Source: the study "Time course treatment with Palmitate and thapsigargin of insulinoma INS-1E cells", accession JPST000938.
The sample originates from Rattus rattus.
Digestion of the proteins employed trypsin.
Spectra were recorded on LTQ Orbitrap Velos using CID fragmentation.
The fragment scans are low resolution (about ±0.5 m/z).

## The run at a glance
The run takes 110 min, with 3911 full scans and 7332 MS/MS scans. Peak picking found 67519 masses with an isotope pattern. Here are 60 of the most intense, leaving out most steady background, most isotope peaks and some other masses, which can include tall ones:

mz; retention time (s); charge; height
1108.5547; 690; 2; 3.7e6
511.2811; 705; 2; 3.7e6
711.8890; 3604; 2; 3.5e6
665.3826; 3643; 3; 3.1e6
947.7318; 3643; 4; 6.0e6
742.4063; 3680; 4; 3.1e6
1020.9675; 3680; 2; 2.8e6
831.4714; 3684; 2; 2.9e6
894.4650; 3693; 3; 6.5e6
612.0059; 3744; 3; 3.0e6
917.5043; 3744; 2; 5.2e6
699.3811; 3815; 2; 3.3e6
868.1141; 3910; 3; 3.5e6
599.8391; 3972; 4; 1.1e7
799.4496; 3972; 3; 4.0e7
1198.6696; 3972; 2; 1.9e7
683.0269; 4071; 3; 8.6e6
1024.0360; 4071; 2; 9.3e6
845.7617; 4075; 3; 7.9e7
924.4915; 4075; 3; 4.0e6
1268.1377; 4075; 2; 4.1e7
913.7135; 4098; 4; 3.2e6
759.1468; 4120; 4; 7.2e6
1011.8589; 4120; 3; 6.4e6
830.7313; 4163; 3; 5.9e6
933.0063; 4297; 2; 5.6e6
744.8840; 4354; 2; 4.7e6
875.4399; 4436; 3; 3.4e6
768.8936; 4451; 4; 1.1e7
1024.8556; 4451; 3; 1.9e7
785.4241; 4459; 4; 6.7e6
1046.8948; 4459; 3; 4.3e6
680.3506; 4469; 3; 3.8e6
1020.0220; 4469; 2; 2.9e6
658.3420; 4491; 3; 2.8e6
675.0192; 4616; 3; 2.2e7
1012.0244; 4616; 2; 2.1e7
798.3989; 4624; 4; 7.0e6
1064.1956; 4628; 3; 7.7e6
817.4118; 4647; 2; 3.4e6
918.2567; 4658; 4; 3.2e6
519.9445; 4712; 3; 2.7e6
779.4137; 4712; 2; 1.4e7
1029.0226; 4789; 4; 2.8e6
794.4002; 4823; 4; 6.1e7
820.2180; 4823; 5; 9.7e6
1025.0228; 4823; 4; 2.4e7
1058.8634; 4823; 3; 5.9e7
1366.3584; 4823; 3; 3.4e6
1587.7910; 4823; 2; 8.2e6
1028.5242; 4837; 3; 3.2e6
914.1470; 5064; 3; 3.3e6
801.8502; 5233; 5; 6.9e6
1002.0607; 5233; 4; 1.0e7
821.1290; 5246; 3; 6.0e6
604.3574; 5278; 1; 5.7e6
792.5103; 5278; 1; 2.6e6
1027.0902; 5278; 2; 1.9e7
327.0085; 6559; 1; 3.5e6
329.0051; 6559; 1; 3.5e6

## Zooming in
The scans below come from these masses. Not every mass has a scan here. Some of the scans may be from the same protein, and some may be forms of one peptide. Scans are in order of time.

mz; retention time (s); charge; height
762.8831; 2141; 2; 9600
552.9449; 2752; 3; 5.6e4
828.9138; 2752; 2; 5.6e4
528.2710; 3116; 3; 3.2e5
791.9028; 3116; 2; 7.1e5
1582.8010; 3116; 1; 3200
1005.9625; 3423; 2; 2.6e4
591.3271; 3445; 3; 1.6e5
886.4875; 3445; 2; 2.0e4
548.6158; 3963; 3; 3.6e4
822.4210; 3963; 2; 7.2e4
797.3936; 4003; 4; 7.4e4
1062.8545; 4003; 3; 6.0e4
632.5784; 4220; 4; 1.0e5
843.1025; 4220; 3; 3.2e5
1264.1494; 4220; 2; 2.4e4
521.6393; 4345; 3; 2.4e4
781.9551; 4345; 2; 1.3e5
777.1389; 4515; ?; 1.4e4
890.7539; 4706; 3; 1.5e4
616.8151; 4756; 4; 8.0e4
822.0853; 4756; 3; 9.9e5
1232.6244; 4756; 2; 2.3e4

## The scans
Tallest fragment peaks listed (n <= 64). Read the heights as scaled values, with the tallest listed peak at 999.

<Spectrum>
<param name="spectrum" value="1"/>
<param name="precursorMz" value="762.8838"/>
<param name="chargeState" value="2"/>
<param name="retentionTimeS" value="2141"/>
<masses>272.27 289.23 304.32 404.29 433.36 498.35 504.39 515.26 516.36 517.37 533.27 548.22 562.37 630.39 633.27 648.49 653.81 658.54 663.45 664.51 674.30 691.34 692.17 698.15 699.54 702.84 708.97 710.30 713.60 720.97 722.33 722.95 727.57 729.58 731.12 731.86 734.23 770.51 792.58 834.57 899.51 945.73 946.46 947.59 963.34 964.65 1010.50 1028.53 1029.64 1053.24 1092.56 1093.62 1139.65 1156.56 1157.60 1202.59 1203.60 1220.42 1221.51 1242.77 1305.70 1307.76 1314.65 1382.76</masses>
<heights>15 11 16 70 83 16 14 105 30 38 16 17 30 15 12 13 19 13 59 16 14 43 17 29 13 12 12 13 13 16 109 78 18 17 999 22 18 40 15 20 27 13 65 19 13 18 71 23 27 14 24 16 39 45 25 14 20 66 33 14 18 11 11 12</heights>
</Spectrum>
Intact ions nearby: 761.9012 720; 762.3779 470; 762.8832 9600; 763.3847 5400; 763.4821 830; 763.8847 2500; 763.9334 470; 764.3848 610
Annotation:
  515.26 y4+
  834.57 y7+ +GM(ox)D
  1092.56 y9+ +EE
  433.36 b1+ +(itraq8)-Q
  562.37 b2+ +E
  691.34 b3+ +E
  1010.50 b6+ +GM(ox)D
  946.46 y8-NH3+
  663.45 a3+
  516.36 y4+ isotope
  692.17 b3+ isotope
  947.59 y8-NH3+ isotope
  1093.62 y9+ isotope
Top hit: (itraq8)-QEEGM(ox)DLINR - secure, 99%

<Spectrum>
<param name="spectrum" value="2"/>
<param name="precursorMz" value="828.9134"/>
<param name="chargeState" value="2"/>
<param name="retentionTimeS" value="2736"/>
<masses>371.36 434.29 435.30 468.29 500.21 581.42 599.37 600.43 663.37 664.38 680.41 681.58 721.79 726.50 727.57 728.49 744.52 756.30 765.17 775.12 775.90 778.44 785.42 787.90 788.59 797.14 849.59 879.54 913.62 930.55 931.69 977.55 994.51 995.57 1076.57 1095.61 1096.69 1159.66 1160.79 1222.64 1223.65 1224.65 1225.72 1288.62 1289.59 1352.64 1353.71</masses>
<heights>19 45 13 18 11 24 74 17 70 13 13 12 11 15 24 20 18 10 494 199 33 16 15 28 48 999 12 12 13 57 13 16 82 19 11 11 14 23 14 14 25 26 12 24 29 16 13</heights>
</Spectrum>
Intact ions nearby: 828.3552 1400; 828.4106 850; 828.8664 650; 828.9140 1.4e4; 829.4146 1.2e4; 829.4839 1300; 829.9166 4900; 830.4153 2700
Annotation:
  663.37 y5+
  1223.65 y10+
  434.29 b1+ +(itraq8)-E
  581.42 b2+ +M(ox)
  879.54 b5+ +VQA
  994.51 b6+ +D
  1222.64 b8+ +VE
  664.38 y5+ isotope
  995.57 b6+ isotope
Top hit: (itraq8)-EM(ox)VQADVELM(ox)R - probable, 90%

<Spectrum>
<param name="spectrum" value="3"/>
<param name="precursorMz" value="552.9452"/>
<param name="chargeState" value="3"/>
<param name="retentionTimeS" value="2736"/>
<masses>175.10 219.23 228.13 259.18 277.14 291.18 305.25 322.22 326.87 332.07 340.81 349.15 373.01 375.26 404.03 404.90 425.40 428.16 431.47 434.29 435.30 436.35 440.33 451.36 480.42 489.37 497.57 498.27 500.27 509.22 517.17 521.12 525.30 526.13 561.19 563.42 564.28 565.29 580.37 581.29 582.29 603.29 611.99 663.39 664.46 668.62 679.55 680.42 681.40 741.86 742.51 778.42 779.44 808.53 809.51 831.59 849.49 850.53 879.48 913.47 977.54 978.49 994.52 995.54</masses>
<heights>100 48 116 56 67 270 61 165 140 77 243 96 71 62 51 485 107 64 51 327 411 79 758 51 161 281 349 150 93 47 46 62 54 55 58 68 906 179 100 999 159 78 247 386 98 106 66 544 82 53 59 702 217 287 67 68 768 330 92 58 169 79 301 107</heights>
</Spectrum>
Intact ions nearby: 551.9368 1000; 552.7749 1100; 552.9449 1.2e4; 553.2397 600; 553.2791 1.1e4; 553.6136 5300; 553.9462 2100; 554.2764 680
Same neutral mass as scan 2, at another charge and at about the same time. Shared peaks include scan 2's b1+, b2+, b5+, b6+ and y5+.
Annotation:
  175.10 y1+ +R
  322.22 y2+ +M(ox)
  435.30 y3+ +L
  564.28 y4+ +E
  663.39 y5+ +V
  778.42 y6+ +D
  849.49 y7+ +A
  425.40 y7++
  977.54 y8+ +Q
  489.37 y8++
  434.29 b1+ +(itraq8)-E
  581.29 b2+ +M(ox)
  291.18 b2++
  680.42 b3+ +V
  340.81 b3++
  808.53 b4+ +Q
  404.90 b4++
  879.48 b5+ +A
  440.33 b5++
  994.52 b6+ +D
  497.57 b6++
  611.99 b8++ +VE
  668.62 b9++ +L
  741.86 b10++ +M(ox)
  305.25 y2-NH3+
  480.42 y8-H2O++
  563.42 b2-H2O+
  431.47 b5-H2O++
  436.35 y3+ isotope
  565.29 y4+ isotope
  582.29 b2+ isotope
  664.46 y5+ isotope
  681.40 b3+ isotope
  779.44 y6+ isotope
  809.51 b4+ isotope
  850.53 y7+ isotope
  978.49 y8+ isotope
  995.54 b6+ isotope
Top hit: (itraq8)-EM(ox)VQADVELM(ox)R - secure, 99%

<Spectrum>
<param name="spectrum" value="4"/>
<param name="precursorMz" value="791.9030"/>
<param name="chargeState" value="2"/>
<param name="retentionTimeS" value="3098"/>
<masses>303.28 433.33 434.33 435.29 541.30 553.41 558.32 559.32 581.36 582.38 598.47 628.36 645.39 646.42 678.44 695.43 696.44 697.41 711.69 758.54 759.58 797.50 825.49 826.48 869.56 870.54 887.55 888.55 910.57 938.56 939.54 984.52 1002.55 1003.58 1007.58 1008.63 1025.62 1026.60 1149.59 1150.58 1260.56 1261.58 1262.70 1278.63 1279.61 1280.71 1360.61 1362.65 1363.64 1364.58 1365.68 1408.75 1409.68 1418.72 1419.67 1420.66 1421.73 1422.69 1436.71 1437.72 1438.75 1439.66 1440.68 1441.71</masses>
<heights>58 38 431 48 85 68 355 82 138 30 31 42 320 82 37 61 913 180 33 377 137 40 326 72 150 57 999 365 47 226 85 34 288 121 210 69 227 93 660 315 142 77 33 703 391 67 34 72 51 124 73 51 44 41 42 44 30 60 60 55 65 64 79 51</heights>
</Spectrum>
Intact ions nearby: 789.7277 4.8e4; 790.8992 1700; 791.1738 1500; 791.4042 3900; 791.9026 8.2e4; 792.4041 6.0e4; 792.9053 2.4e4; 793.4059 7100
Annotation:
  303.28 y2+ +QR
  558.32 y5+ +PSA
  645.39 y6+ +S
  758.54 y7+ +L
  887.55 y8+ +E
  1002.55 y9+ +D
  1149.59 y10+ +F
  434.33 b1+ +(itraq8)-E
  581.36 b2+ +F
  696.44 b3+ +D
  825.49 b4+ +E
  938.56 b5+ +L
  1025.62 b6+ +S
  1280.71 b9+ +PSA
  1408.75 b10+ +Q
  541.30 y5-NH3+
  628.36 y6-NH3+
  869.56 y8-H2O+
  984.52 y9-H2O+
  678.44 b3-H2O+
  1007.58 b6-H2O+
  553.41 a2+
  797.50 a4+
  910.57 a5+
  435.29 b1+ isotope
  559.32 y5+ isotope
  582.38 b2+ isotope
  646.42 y6+ isotope
  697.41 b3+ isotope
  759.58 y7+ isotope
  826.48 b4+ isotope
  888.55 y8+ isotope
  939.54 b5+ isotope
  1003.58 y9+ isotope
  1008.63 b6-H2O+ isotope
  1026.60 b6+ isotope
  1150.58 y10+ isotope
  1409.68 b10+ isotope
Top hit: (itraq8)-EFDELSPSAQR - secure, 99%

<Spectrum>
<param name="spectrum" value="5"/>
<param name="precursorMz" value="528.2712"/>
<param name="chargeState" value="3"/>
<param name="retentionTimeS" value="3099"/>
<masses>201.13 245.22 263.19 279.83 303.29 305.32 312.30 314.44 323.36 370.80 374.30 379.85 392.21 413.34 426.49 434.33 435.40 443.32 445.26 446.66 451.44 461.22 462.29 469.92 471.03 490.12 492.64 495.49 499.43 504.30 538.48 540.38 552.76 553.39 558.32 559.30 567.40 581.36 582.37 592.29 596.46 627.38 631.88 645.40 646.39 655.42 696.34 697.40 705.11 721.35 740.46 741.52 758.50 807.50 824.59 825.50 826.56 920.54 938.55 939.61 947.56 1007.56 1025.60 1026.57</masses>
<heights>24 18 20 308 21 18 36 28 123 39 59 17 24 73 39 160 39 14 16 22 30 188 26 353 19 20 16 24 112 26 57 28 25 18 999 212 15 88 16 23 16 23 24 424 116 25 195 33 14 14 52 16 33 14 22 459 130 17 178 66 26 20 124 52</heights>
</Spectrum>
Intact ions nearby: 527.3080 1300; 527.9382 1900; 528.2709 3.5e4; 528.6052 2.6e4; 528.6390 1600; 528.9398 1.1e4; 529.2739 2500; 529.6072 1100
Same neutral mass as scan 4, in a different charge state and at about the same time. Recurring here: that scan's b3+, b4+, b5+, b6+, y2+, y5+, y6+ and y7+.
Annotation:
  303.29 y2+ +QR
  374.30 y3+ +A
  461.22 y4+ +S
  558.32 y5+ +P
  279.83 y5++
  645.40 y6+ +S
  323.36 y6++
  758.50 y7+ +L
  434.33 b1+ +(itraq8)-E
  581.36 b2+ +F
  696.34 b3+ +D
  825.50 b4+ +E
  938.55 b5+ +L
  469.92 b5++
  1025.60 b6+ +S
  540.38 y5-H2O+
  627.38 y6-H2O+
  740.46 y7-H2O+
  370.80 y7-H2O++
  504.30 b6-H2O++
  631.88 b9-H2O++
  435.40 b1+ isotope
  462.29 y4+ isotope
  559.30 y5+ isotope
  582.37 b2+ isotope
  646.39 y6+ isotope
  697.40 b3+ isotope
  741.52 y7-H2O+ isotope
  826.56 b4+ isotope
  939.61 b5+ isotope
  1026.57 b6+ isotope
Top hit: (itraq8)-EFDELSPSAQR - secure, 99%

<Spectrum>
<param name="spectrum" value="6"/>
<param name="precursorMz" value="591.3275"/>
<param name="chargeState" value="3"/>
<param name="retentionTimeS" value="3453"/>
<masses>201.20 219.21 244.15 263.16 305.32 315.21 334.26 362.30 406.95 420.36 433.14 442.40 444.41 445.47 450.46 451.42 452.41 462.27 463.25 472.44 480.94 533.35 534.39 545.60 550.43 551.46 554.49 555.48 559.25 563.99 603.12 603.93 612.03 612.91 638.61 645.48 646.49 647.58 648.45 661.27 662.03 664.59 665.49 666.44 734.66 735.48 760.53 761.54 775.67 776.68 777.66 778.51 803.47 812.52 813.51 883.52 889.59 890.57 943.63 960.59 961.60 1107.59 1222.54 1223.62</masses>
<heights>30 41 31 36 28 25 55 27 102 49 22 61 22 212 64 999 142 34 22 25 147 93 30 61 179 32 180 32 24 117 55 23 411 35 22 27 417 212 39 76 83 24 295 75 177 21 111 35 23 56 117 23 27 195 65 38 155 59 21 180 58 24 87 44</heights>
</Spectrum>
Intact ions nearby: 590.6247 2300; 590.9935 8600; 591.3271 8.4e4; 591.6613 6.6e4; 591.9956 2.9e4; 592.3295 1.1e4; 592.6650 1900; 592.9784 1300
Annotation:
  451.42 y1+ +K(itraq8)
  550.43 y2+ +V
  665.49 y3+ +D
  812.52 y4+ +M(ox)
  406.95 y4++
  883.52 y5+ +A
  442.40 y5++
  563.99 y7++ +NE
  420.36 b1+ +(itraq8)-D
  533.35 b2+ +L
  646.49 b3+ +I
  760.53 b4+ +N
  889.59 b5+ +E
  445.47 b5++
  960.59 b6+ +A
  480.94 b6++
  1107.59 b7+ +M(ox)
  554.49 b7++
  1222.54 b8+ +D
  612.03 b8++
  452.41 y1+ isotope
  534.39 b2+ isotope
  551.46 y2+ isotope
  647.58 b3+ isotope
  666.44 y3+ isotope
  761.54 b4+ isotope
  813.51 y4+ isotope
  890.57 b5+ isotope
  961.60 b6+ isotope
  1223.62 b8+ isotope
Top hit: (itraq8)-DLINEAM(ox)DVK(itraq8) - secure, 99%

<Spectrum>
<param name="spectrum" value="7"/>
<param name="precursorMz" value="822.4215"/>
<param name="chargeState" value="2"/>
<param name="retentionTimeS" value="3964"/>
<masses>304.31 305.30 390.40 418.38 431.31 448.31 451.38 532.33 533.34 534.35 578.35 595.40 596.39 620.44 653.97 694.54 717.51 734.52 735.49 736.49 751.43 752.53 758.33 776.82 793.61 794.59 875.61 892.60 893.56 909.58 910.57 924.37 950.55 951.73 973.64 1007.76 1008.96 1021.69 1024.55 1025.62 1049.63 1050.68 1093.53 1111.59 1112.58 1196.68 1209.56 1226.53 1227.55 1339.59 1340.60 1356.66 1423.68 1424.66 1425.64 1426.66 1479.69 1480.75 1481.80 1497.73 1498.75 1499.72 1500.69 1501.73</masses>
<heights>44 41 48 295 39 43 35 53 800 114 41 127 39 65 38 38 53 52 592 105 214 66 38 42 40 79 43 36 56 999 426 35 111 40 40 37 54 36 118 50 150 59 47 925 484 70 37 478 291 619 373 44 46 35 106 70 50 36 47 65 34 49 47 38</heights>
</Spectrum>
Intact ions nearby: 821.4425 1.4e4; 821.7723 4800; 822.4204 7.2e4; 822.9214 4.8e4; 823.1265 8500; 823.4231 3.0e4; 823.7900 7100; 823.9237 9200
Annotation:
  448.31 y3+ +C(cam)IR
  595.40 y4+ +F
  694.54 y5+ +V
  751.43 y6+ +G
  909.58 y8+ +SA
  1024.55 y9+ +D
  1111.59 y10+ +S
  1226.53 y11+ +D
  418.38 b1+ +(itraq8)-L
  533.34 b2+ +D
  620.44 b3+ +S
  735.49 b4+ +D
  893.56 b6+ +SA
  950.55 b7+ +G
  1049.63 b8+ +V
  1196.68 b9+ +F
  1356.66 b10+ +C(cam)
  431.31 y3-NH3+
  578.35 y4-NH3+
  734.52 y6-NH3+
  892.60 y8-NH3+
  1093.53 y10-H2O+
  1209.56 y11-NH3+
  717.51 b4-H2O+
  875.61 b6-H2O+
  390.40 a1+
  794.59 a5+
  1021.69 a8+
  534.35 b2+ isotope
  596.39 y4+ isotope
  736.49 b4+ isotope
  752.53 y6+ isotope
  910.57 y8+ isotope
  951.73 b7+ isotope
  1025.62 y9+ isotope
  1050.68 b8+ isotope
  1112.58 y10+ isotope
  1227.55 y11+ isotope
Top hit: (itraq8)-LDSDSAGVFC(cam)IR - secure, 99%

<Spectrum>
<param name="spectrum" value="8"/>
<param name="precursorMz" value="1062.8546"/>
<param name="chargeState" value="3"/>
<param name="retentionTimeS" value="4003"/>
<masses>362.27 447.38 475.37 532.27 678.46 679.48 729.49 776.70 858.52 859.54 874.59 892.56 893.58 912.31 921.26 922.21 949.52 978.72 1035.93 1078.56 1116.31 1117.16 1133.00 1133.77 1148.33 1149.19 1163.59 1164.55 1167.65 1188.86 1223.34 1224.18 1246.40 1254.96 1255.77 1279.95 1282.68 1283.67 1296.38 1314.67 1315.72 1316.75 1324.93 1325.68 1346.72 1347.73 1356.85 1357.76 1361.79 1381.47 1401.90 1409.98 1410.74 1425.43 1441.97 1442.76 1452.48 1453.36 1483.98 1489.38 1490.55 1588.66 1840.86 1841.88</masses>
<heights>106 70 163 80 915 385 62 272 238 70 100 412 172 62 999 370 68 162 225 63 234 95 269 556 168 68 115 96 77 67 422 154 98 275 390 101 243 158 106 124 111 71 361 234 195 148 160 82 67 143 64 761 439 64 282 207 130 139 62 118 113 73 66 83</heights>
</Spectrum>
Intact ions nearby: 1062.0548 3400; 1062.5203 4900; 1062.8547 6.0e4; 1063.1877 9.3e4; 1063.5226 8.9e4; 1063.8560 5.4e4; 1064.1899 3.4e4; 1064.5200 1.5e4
Annotation:
  678.46 y5+
  892.56 y7+ +VD
  1078.56 y9+ +AD
  776.70 y13++
  1840.86 y15+ +C(cam)E
  921.26 y15++
  978.72 y16++ +D
  1133.00 y19++ +PLV
  1356.85 y23++
  362.27 b1+ +(itraq8)-G
  475.37 b2+ +I
  532.27 b3+ +G
  1346.72 b10+
  1148.33 b18++
  874.59 y7-H2O+
  1314.67 y11-NH3+
  447.38 a2+
  1254.96 y21++ or b20++
  893.58 y7+ isotope
  1315.72 y11-NH3+ isotope
  1347.73 b10+ isotope
  1841.88 y15+ isotope
Top hit: (itraq8)-GIGM(ox)NEPLVDC(cam)EGYPRADVDLYQVR - secure, 99%

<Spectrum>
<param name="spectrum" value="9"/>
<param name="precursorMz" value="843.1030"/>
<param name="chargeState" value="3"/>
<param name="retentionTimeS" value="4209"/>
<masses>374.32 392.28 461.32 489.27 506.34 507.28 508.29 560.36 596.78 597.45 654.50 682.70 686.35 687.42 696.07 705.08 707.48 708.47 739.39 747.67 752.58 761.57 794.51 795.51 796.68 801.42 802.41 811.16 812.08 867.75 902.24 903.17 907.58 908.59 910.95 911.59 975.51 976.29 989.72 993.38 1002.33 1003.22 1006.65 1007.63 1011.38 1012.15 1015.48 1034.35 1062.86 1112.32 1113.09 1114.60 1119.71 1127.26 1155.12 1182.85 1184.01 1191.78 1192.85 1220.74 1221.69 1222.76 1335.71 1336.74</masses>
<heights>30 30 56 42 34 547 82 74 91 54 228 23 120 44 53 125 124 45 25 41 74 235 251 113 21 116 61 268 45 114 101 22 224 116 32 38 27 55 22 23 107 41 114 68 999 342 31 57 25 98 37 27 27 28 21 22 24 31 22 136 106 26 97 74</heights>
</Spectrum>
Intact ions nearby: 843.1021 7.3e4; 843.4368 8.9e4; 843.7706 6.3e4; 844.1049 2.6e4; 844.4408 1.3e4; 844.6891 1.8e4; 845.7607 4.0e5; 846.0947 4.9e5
Annotation:
  461.32 y4+
  707.48 y6+ +FV
  794.51 y7+ +S
  907.58 y8+ +L
  1006.65 y9+ +V
  1119.71 y10+ +L
  1220.74 y11+ +T
  1335.71 y12+ +D
  1011.38 y18++
  392.28 b1+ +(itraq8)-S
  507.28 b2+ +D
  596.78 b8++
  654.50 b9++ +D
  705.08 b10++ +T
  761.57 b11++ +L
  811.16 b12++ +V
  867.75 b13++ +L
  1034.35 b16++ +SFV
  902.24 b14-H2O++
  508.29 b2+ isotope
  708.47 y6+ isotope
  795.51 y7+ isotope
  908.59 y8+ isotope
  1007.63 y9+ isotope
  1221.69 y11+ isotope
  1336.74 y12+ isotope
Top hit: (itraq8)-SDPSRETDDTLVLSFVGQTR - secure, 99%

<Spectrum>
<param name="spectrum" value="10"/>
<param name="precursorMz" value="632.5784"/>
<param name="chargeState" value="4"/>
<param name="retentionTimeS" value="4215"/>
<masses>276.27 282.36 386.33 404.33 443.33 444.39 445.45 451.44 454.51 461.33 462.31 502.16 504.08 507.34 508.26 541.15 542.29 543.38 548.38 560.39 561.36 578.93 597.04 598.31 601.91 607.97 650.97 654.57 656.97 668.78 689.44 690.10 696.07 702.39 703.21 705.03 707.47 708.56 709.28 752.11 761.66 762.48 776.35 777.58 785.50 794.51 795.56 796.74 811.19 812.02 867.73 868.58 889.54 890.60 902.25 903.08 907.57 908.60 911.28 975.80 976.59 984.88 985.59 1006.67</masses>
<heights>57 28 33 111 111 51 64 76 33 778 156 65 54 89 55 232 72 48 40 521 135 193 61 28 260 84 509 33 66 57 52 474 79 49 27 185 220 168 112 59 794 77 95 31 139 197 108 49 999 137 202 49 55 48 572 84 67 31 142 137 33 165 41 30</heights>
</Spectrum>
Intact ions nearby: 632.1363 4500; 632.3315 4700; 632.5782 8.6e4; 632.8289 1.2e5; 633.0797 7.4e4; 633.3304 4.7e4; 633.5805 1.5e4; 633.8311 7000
Same neutral mass as scan 9, at another charge and at about the same time. The peaks in common include that scan's b11++, b12++, b13++, y4+, y6+, y7+, y8+ and y9+.
Annotation:
  276.27 y2+ +TR
  404.33 y3+ +Q
  461.33 y4+ +G
  560.39 y5+ +V
  707.47 y6+ +F
  794.51 y7+ +S
  907.57 y8+ +L
  1006.67 y9+ +V
  507.34 b2+ +(itraq8)-SD
  705.03 b10++
  761.66 b11++ +L
  811.19 b12++ +V
  867.73 b13++ +L
  911.28 b14++ +S
  984.88 b15++ +F
  386.33 y3-H2O+
  443.33 y4-H2O+
  689.44 y6-H2O+
  889.54 y8-H2O+
  601.91 y11-H2O++
  902.25 b14-H2O++
  975.80 b15-H2O++
  462.31 y4+ isotope
  561.36 y5+ isotope
  795.56 y7+ isotope
  908.60 y8+ isotope
Top hit: (itraq8)-SDPSRETDDTLVLSFVGQTR - secure, 99%

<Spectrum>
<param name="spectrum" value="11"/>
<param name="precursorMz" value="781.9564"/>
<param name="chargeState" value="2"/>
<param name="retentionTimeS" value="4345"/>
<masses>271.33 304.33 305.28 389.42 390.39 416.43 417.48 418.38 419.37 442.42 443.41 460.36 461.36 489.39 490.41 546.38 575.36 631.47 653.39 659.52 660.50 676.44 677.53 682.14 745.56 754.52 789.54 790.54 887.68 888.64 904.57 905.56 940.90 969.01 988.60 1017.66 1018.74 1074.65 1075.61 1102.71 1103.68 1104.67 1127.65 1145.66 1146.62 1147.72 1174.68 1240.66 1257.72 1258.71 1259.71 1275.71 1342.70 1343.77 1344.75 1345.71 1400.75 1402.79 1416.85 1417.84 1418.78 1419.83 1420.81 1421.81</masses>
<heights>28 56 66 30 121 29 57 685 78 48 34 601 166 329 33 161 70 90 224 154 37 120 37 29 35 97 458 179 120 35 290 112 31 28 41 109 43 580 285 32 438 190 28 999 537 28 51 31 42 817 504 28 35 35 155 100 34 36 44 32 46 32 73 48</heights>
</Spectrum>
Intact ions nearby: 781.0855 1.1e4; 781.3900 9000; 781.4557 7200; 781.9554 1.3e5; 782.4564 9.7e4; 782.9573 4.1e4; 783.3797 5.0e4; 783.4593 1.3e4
Annotation:
  389.42 y3+ +TLR
  460.36 y4+ +A
  575.36 y5+ +D
  676.44 y6+ +T
  789.54 y7+ +I
  904.57 y8+ +D
  1017.66 y9+ +L
  1074.65 y10+ +G
  1145.66 y11+ +A
  418.38 b1+ +(itraq8)-L
  489.39 b2+ +A
  546.38 b3+ +G
  659.52 b4+ +L
  887.68 b6+ +DI
  988.60 b7+ +T
  1103.68 b8+ +D
  1174.68 b9+ +A
  1275.71 b10+ +T
  271.33 y2-NH3+
  442.42 y4-H2O+
  1127.65 y11-H2O+
  1257.72 b10-H2O+
  390.39 a1+
  631.47 a4+
  419.37 b1+ isotope
  490.41 b2+ isotope
  660.50 b4+ isotope
  677.53 y6+ isotope
  790.54 y7+ isotope
  888.64 b6+ isotope
  905.56 y8+ isotope
  1018.74 y9+ isotope
  1075.61 y10+ isotope
  1104.67 b8+ isotope
  1146.62 y11+ isotope
Top hit: (itraq8)-LAGLDITDATLR - secure, 99%

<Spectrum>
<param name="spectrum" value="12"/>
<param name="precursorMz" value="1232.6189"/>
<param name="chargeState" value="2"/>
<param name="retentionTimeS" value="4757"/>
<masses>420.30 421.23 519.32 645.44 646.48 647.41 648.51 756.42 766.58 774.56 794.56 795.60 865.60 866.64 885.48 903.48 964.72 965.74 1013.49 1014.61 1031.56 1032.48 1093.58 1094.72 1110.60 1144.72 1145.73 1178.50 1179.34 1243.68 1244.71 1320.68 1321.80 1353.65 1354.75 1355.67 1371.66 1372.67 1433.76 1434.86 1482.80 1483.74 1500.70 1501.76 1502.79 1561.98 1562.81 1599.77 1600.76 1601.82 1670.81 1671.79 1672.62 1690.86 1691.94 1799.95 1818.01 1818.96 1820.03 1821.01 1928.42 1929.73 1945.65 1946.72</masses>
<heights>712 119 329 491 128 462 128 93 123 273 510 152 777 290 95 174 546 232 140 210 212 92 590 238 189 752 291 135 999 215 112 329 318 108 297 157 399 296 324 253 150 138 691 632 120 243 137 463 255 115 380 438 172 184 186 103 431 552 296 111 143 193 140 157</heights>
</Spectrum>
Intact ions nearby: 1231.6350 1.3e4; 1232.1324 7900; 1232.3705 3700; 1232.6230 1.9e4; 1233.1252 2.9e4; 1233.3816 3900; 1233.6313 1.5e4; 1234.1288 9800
Annotation:
  645.44 y5+
  774.56 y6+ +E
  903.48 y7+ +E
  1031.56 y8+ +Q
  1144.72 y9+ +L
  1243.68 y10+ +V
  1371.66 y11+ +Q
  1500.70 y12+ +E
  1599.77 y13+ +V
  1670.81 y14+ +A
  1818.01 y15+ +F
  420.30 b1+ +(itraq8)-D
  519.32 b2+ +V
  647.41 b3+ +Q
  794.56 b4+ +F
  865.60 b5+ +A
  964.72 b6+ +V
  1093.58 b7+ +E
  1320.68 b9+ +QV
  1433.76 b10+ +L
  1561.98 b11+ +Q
  1690.86 b12+ +E
  756.42 y6-H2O+
  885.48 y7-H2O+
  1013.49 y8-H2O+
  1353.65 y11-H2O+
  1354.75 y11-NH3+
  1482.80 y12-H2O+
  1799.95 y15-H2O+
  766.58 a4+
  421.23 b1+ isotope
  646.48 y5+ isotope
  648.51 b3+ isotope
  795.60 b4+ isotope
  866.64 b5+ isotope
  965.74 b6+ isotope
  1032.48 y8+ isotope
  1094.72 b7+ isotope
  1145.73 y9+ isotope
  1244.71 y10+ isotope
  1321.80 b9+ isotope
  1355.67 y11-NH3+ isotope
  1372.67 y11+ isotope
  1434.86 b10+ isotope
  1483.74 y12-H2O+ isotope
  1501.76 y12+ isotope
  1562.81 b11+ isotope
  1600.76 y13+ isotope
  1671.79 y14+ isotope
  1691.94 b12+ isotope
  1818.96 y15+ isotope
Top hit: (itraq8)-DVQFAVEQVLQEEHFDAR - secure, 99%

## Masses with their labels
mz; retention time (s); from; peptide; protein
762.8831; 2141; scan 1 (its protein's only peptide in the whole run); (itraq8)-QEEGM(ox)DLINR; Pabir1 (rests on one peptide)
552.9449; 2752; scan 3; (itraq8)-EM(ox)VQADVELM(ox)R; Gmds
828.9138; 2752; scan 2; (itraq8)-EM(ox)VQADVELM(ox)R; Gmds
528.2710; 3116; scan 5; (itraq8)-EFDELSPSAQR; Atp2a2
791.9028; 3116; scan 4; (itraq8)-EFDELSPSAQR; Atp2a2
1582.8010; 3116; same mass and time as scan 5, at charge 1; (itraq8)-EFDELSPSAQR; Atp2a2
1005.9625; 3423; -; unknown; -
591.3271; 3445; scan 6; (itraq8)-DLINEAM(ox)DVK(itraq8); Stk4
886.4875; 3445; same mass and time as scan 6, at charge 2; (itraq8)-DLINEAM(ox)DVK(itraq8); Stk4
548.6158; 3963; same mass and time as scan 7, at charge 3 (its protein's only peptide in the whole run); (itraq8)-LDSDSAGVFC(cam)IR; Polr1f (rests on one peptide)
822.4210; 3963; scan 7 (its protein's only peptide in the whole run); (itraq8)-LDSDSAGVFC(cam)IR; Polr1f (rests on one peptide)
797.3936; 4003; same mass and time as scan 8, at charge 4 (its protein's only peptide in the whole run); (itraq8)-GIGM(ox)NEPLVDC(cam)EGYPRADVDLYQVR; Psmd9 (rests on one peptide)
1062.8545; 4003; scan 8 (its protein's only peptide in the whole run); (itraq8)-GIGM(ox)NEPLVDC(cam)EGYPRADVDLYQVR; Psmd9 (rests on one peptide)
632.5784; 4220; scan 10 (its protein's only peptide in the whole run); (itraq8)-SDPSRETDDTLVLSFVGQTR; Ddb1 (rests on one peptide)
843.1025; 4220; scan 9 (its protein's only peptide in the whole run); (itraq8)-SDPSRETDDTLVLSFVGQTR; Ddb1 (rests on one peptide)
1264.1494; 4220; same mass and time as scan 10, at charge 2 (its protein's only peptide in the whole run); (itraq8)-SDPSRETDDTLVLSFVGQTR; Ddb1 (rests on one peptide)
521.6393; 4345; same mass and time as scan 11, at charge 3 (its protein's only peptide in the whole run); (itraq8)-LAGLDITDATLR; Kdm2a (rests on one peptide)
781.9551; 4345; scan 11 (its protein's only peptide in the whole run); (itraq8)-LAGLDITDATLR; Kdm2a (rests on one peptide)
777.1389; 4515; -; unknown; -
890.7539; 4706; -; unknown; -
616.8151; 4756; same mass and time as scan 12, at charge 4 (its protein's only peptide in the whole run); (itraq8)-DVQFAVEQVLQEEHFDAR; Apeh (rests on one peptide)
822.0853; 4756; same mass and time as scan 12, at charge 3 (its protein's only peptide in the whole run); (itraq8)-DVQFAVEQVLQEEHFDAR; Apeh (rests on one peptide)
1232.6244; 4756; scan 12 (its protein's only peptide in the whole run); (itraq8)-DVQFAVEQVLQEEHFDAR; Apeh (rests on one peptide)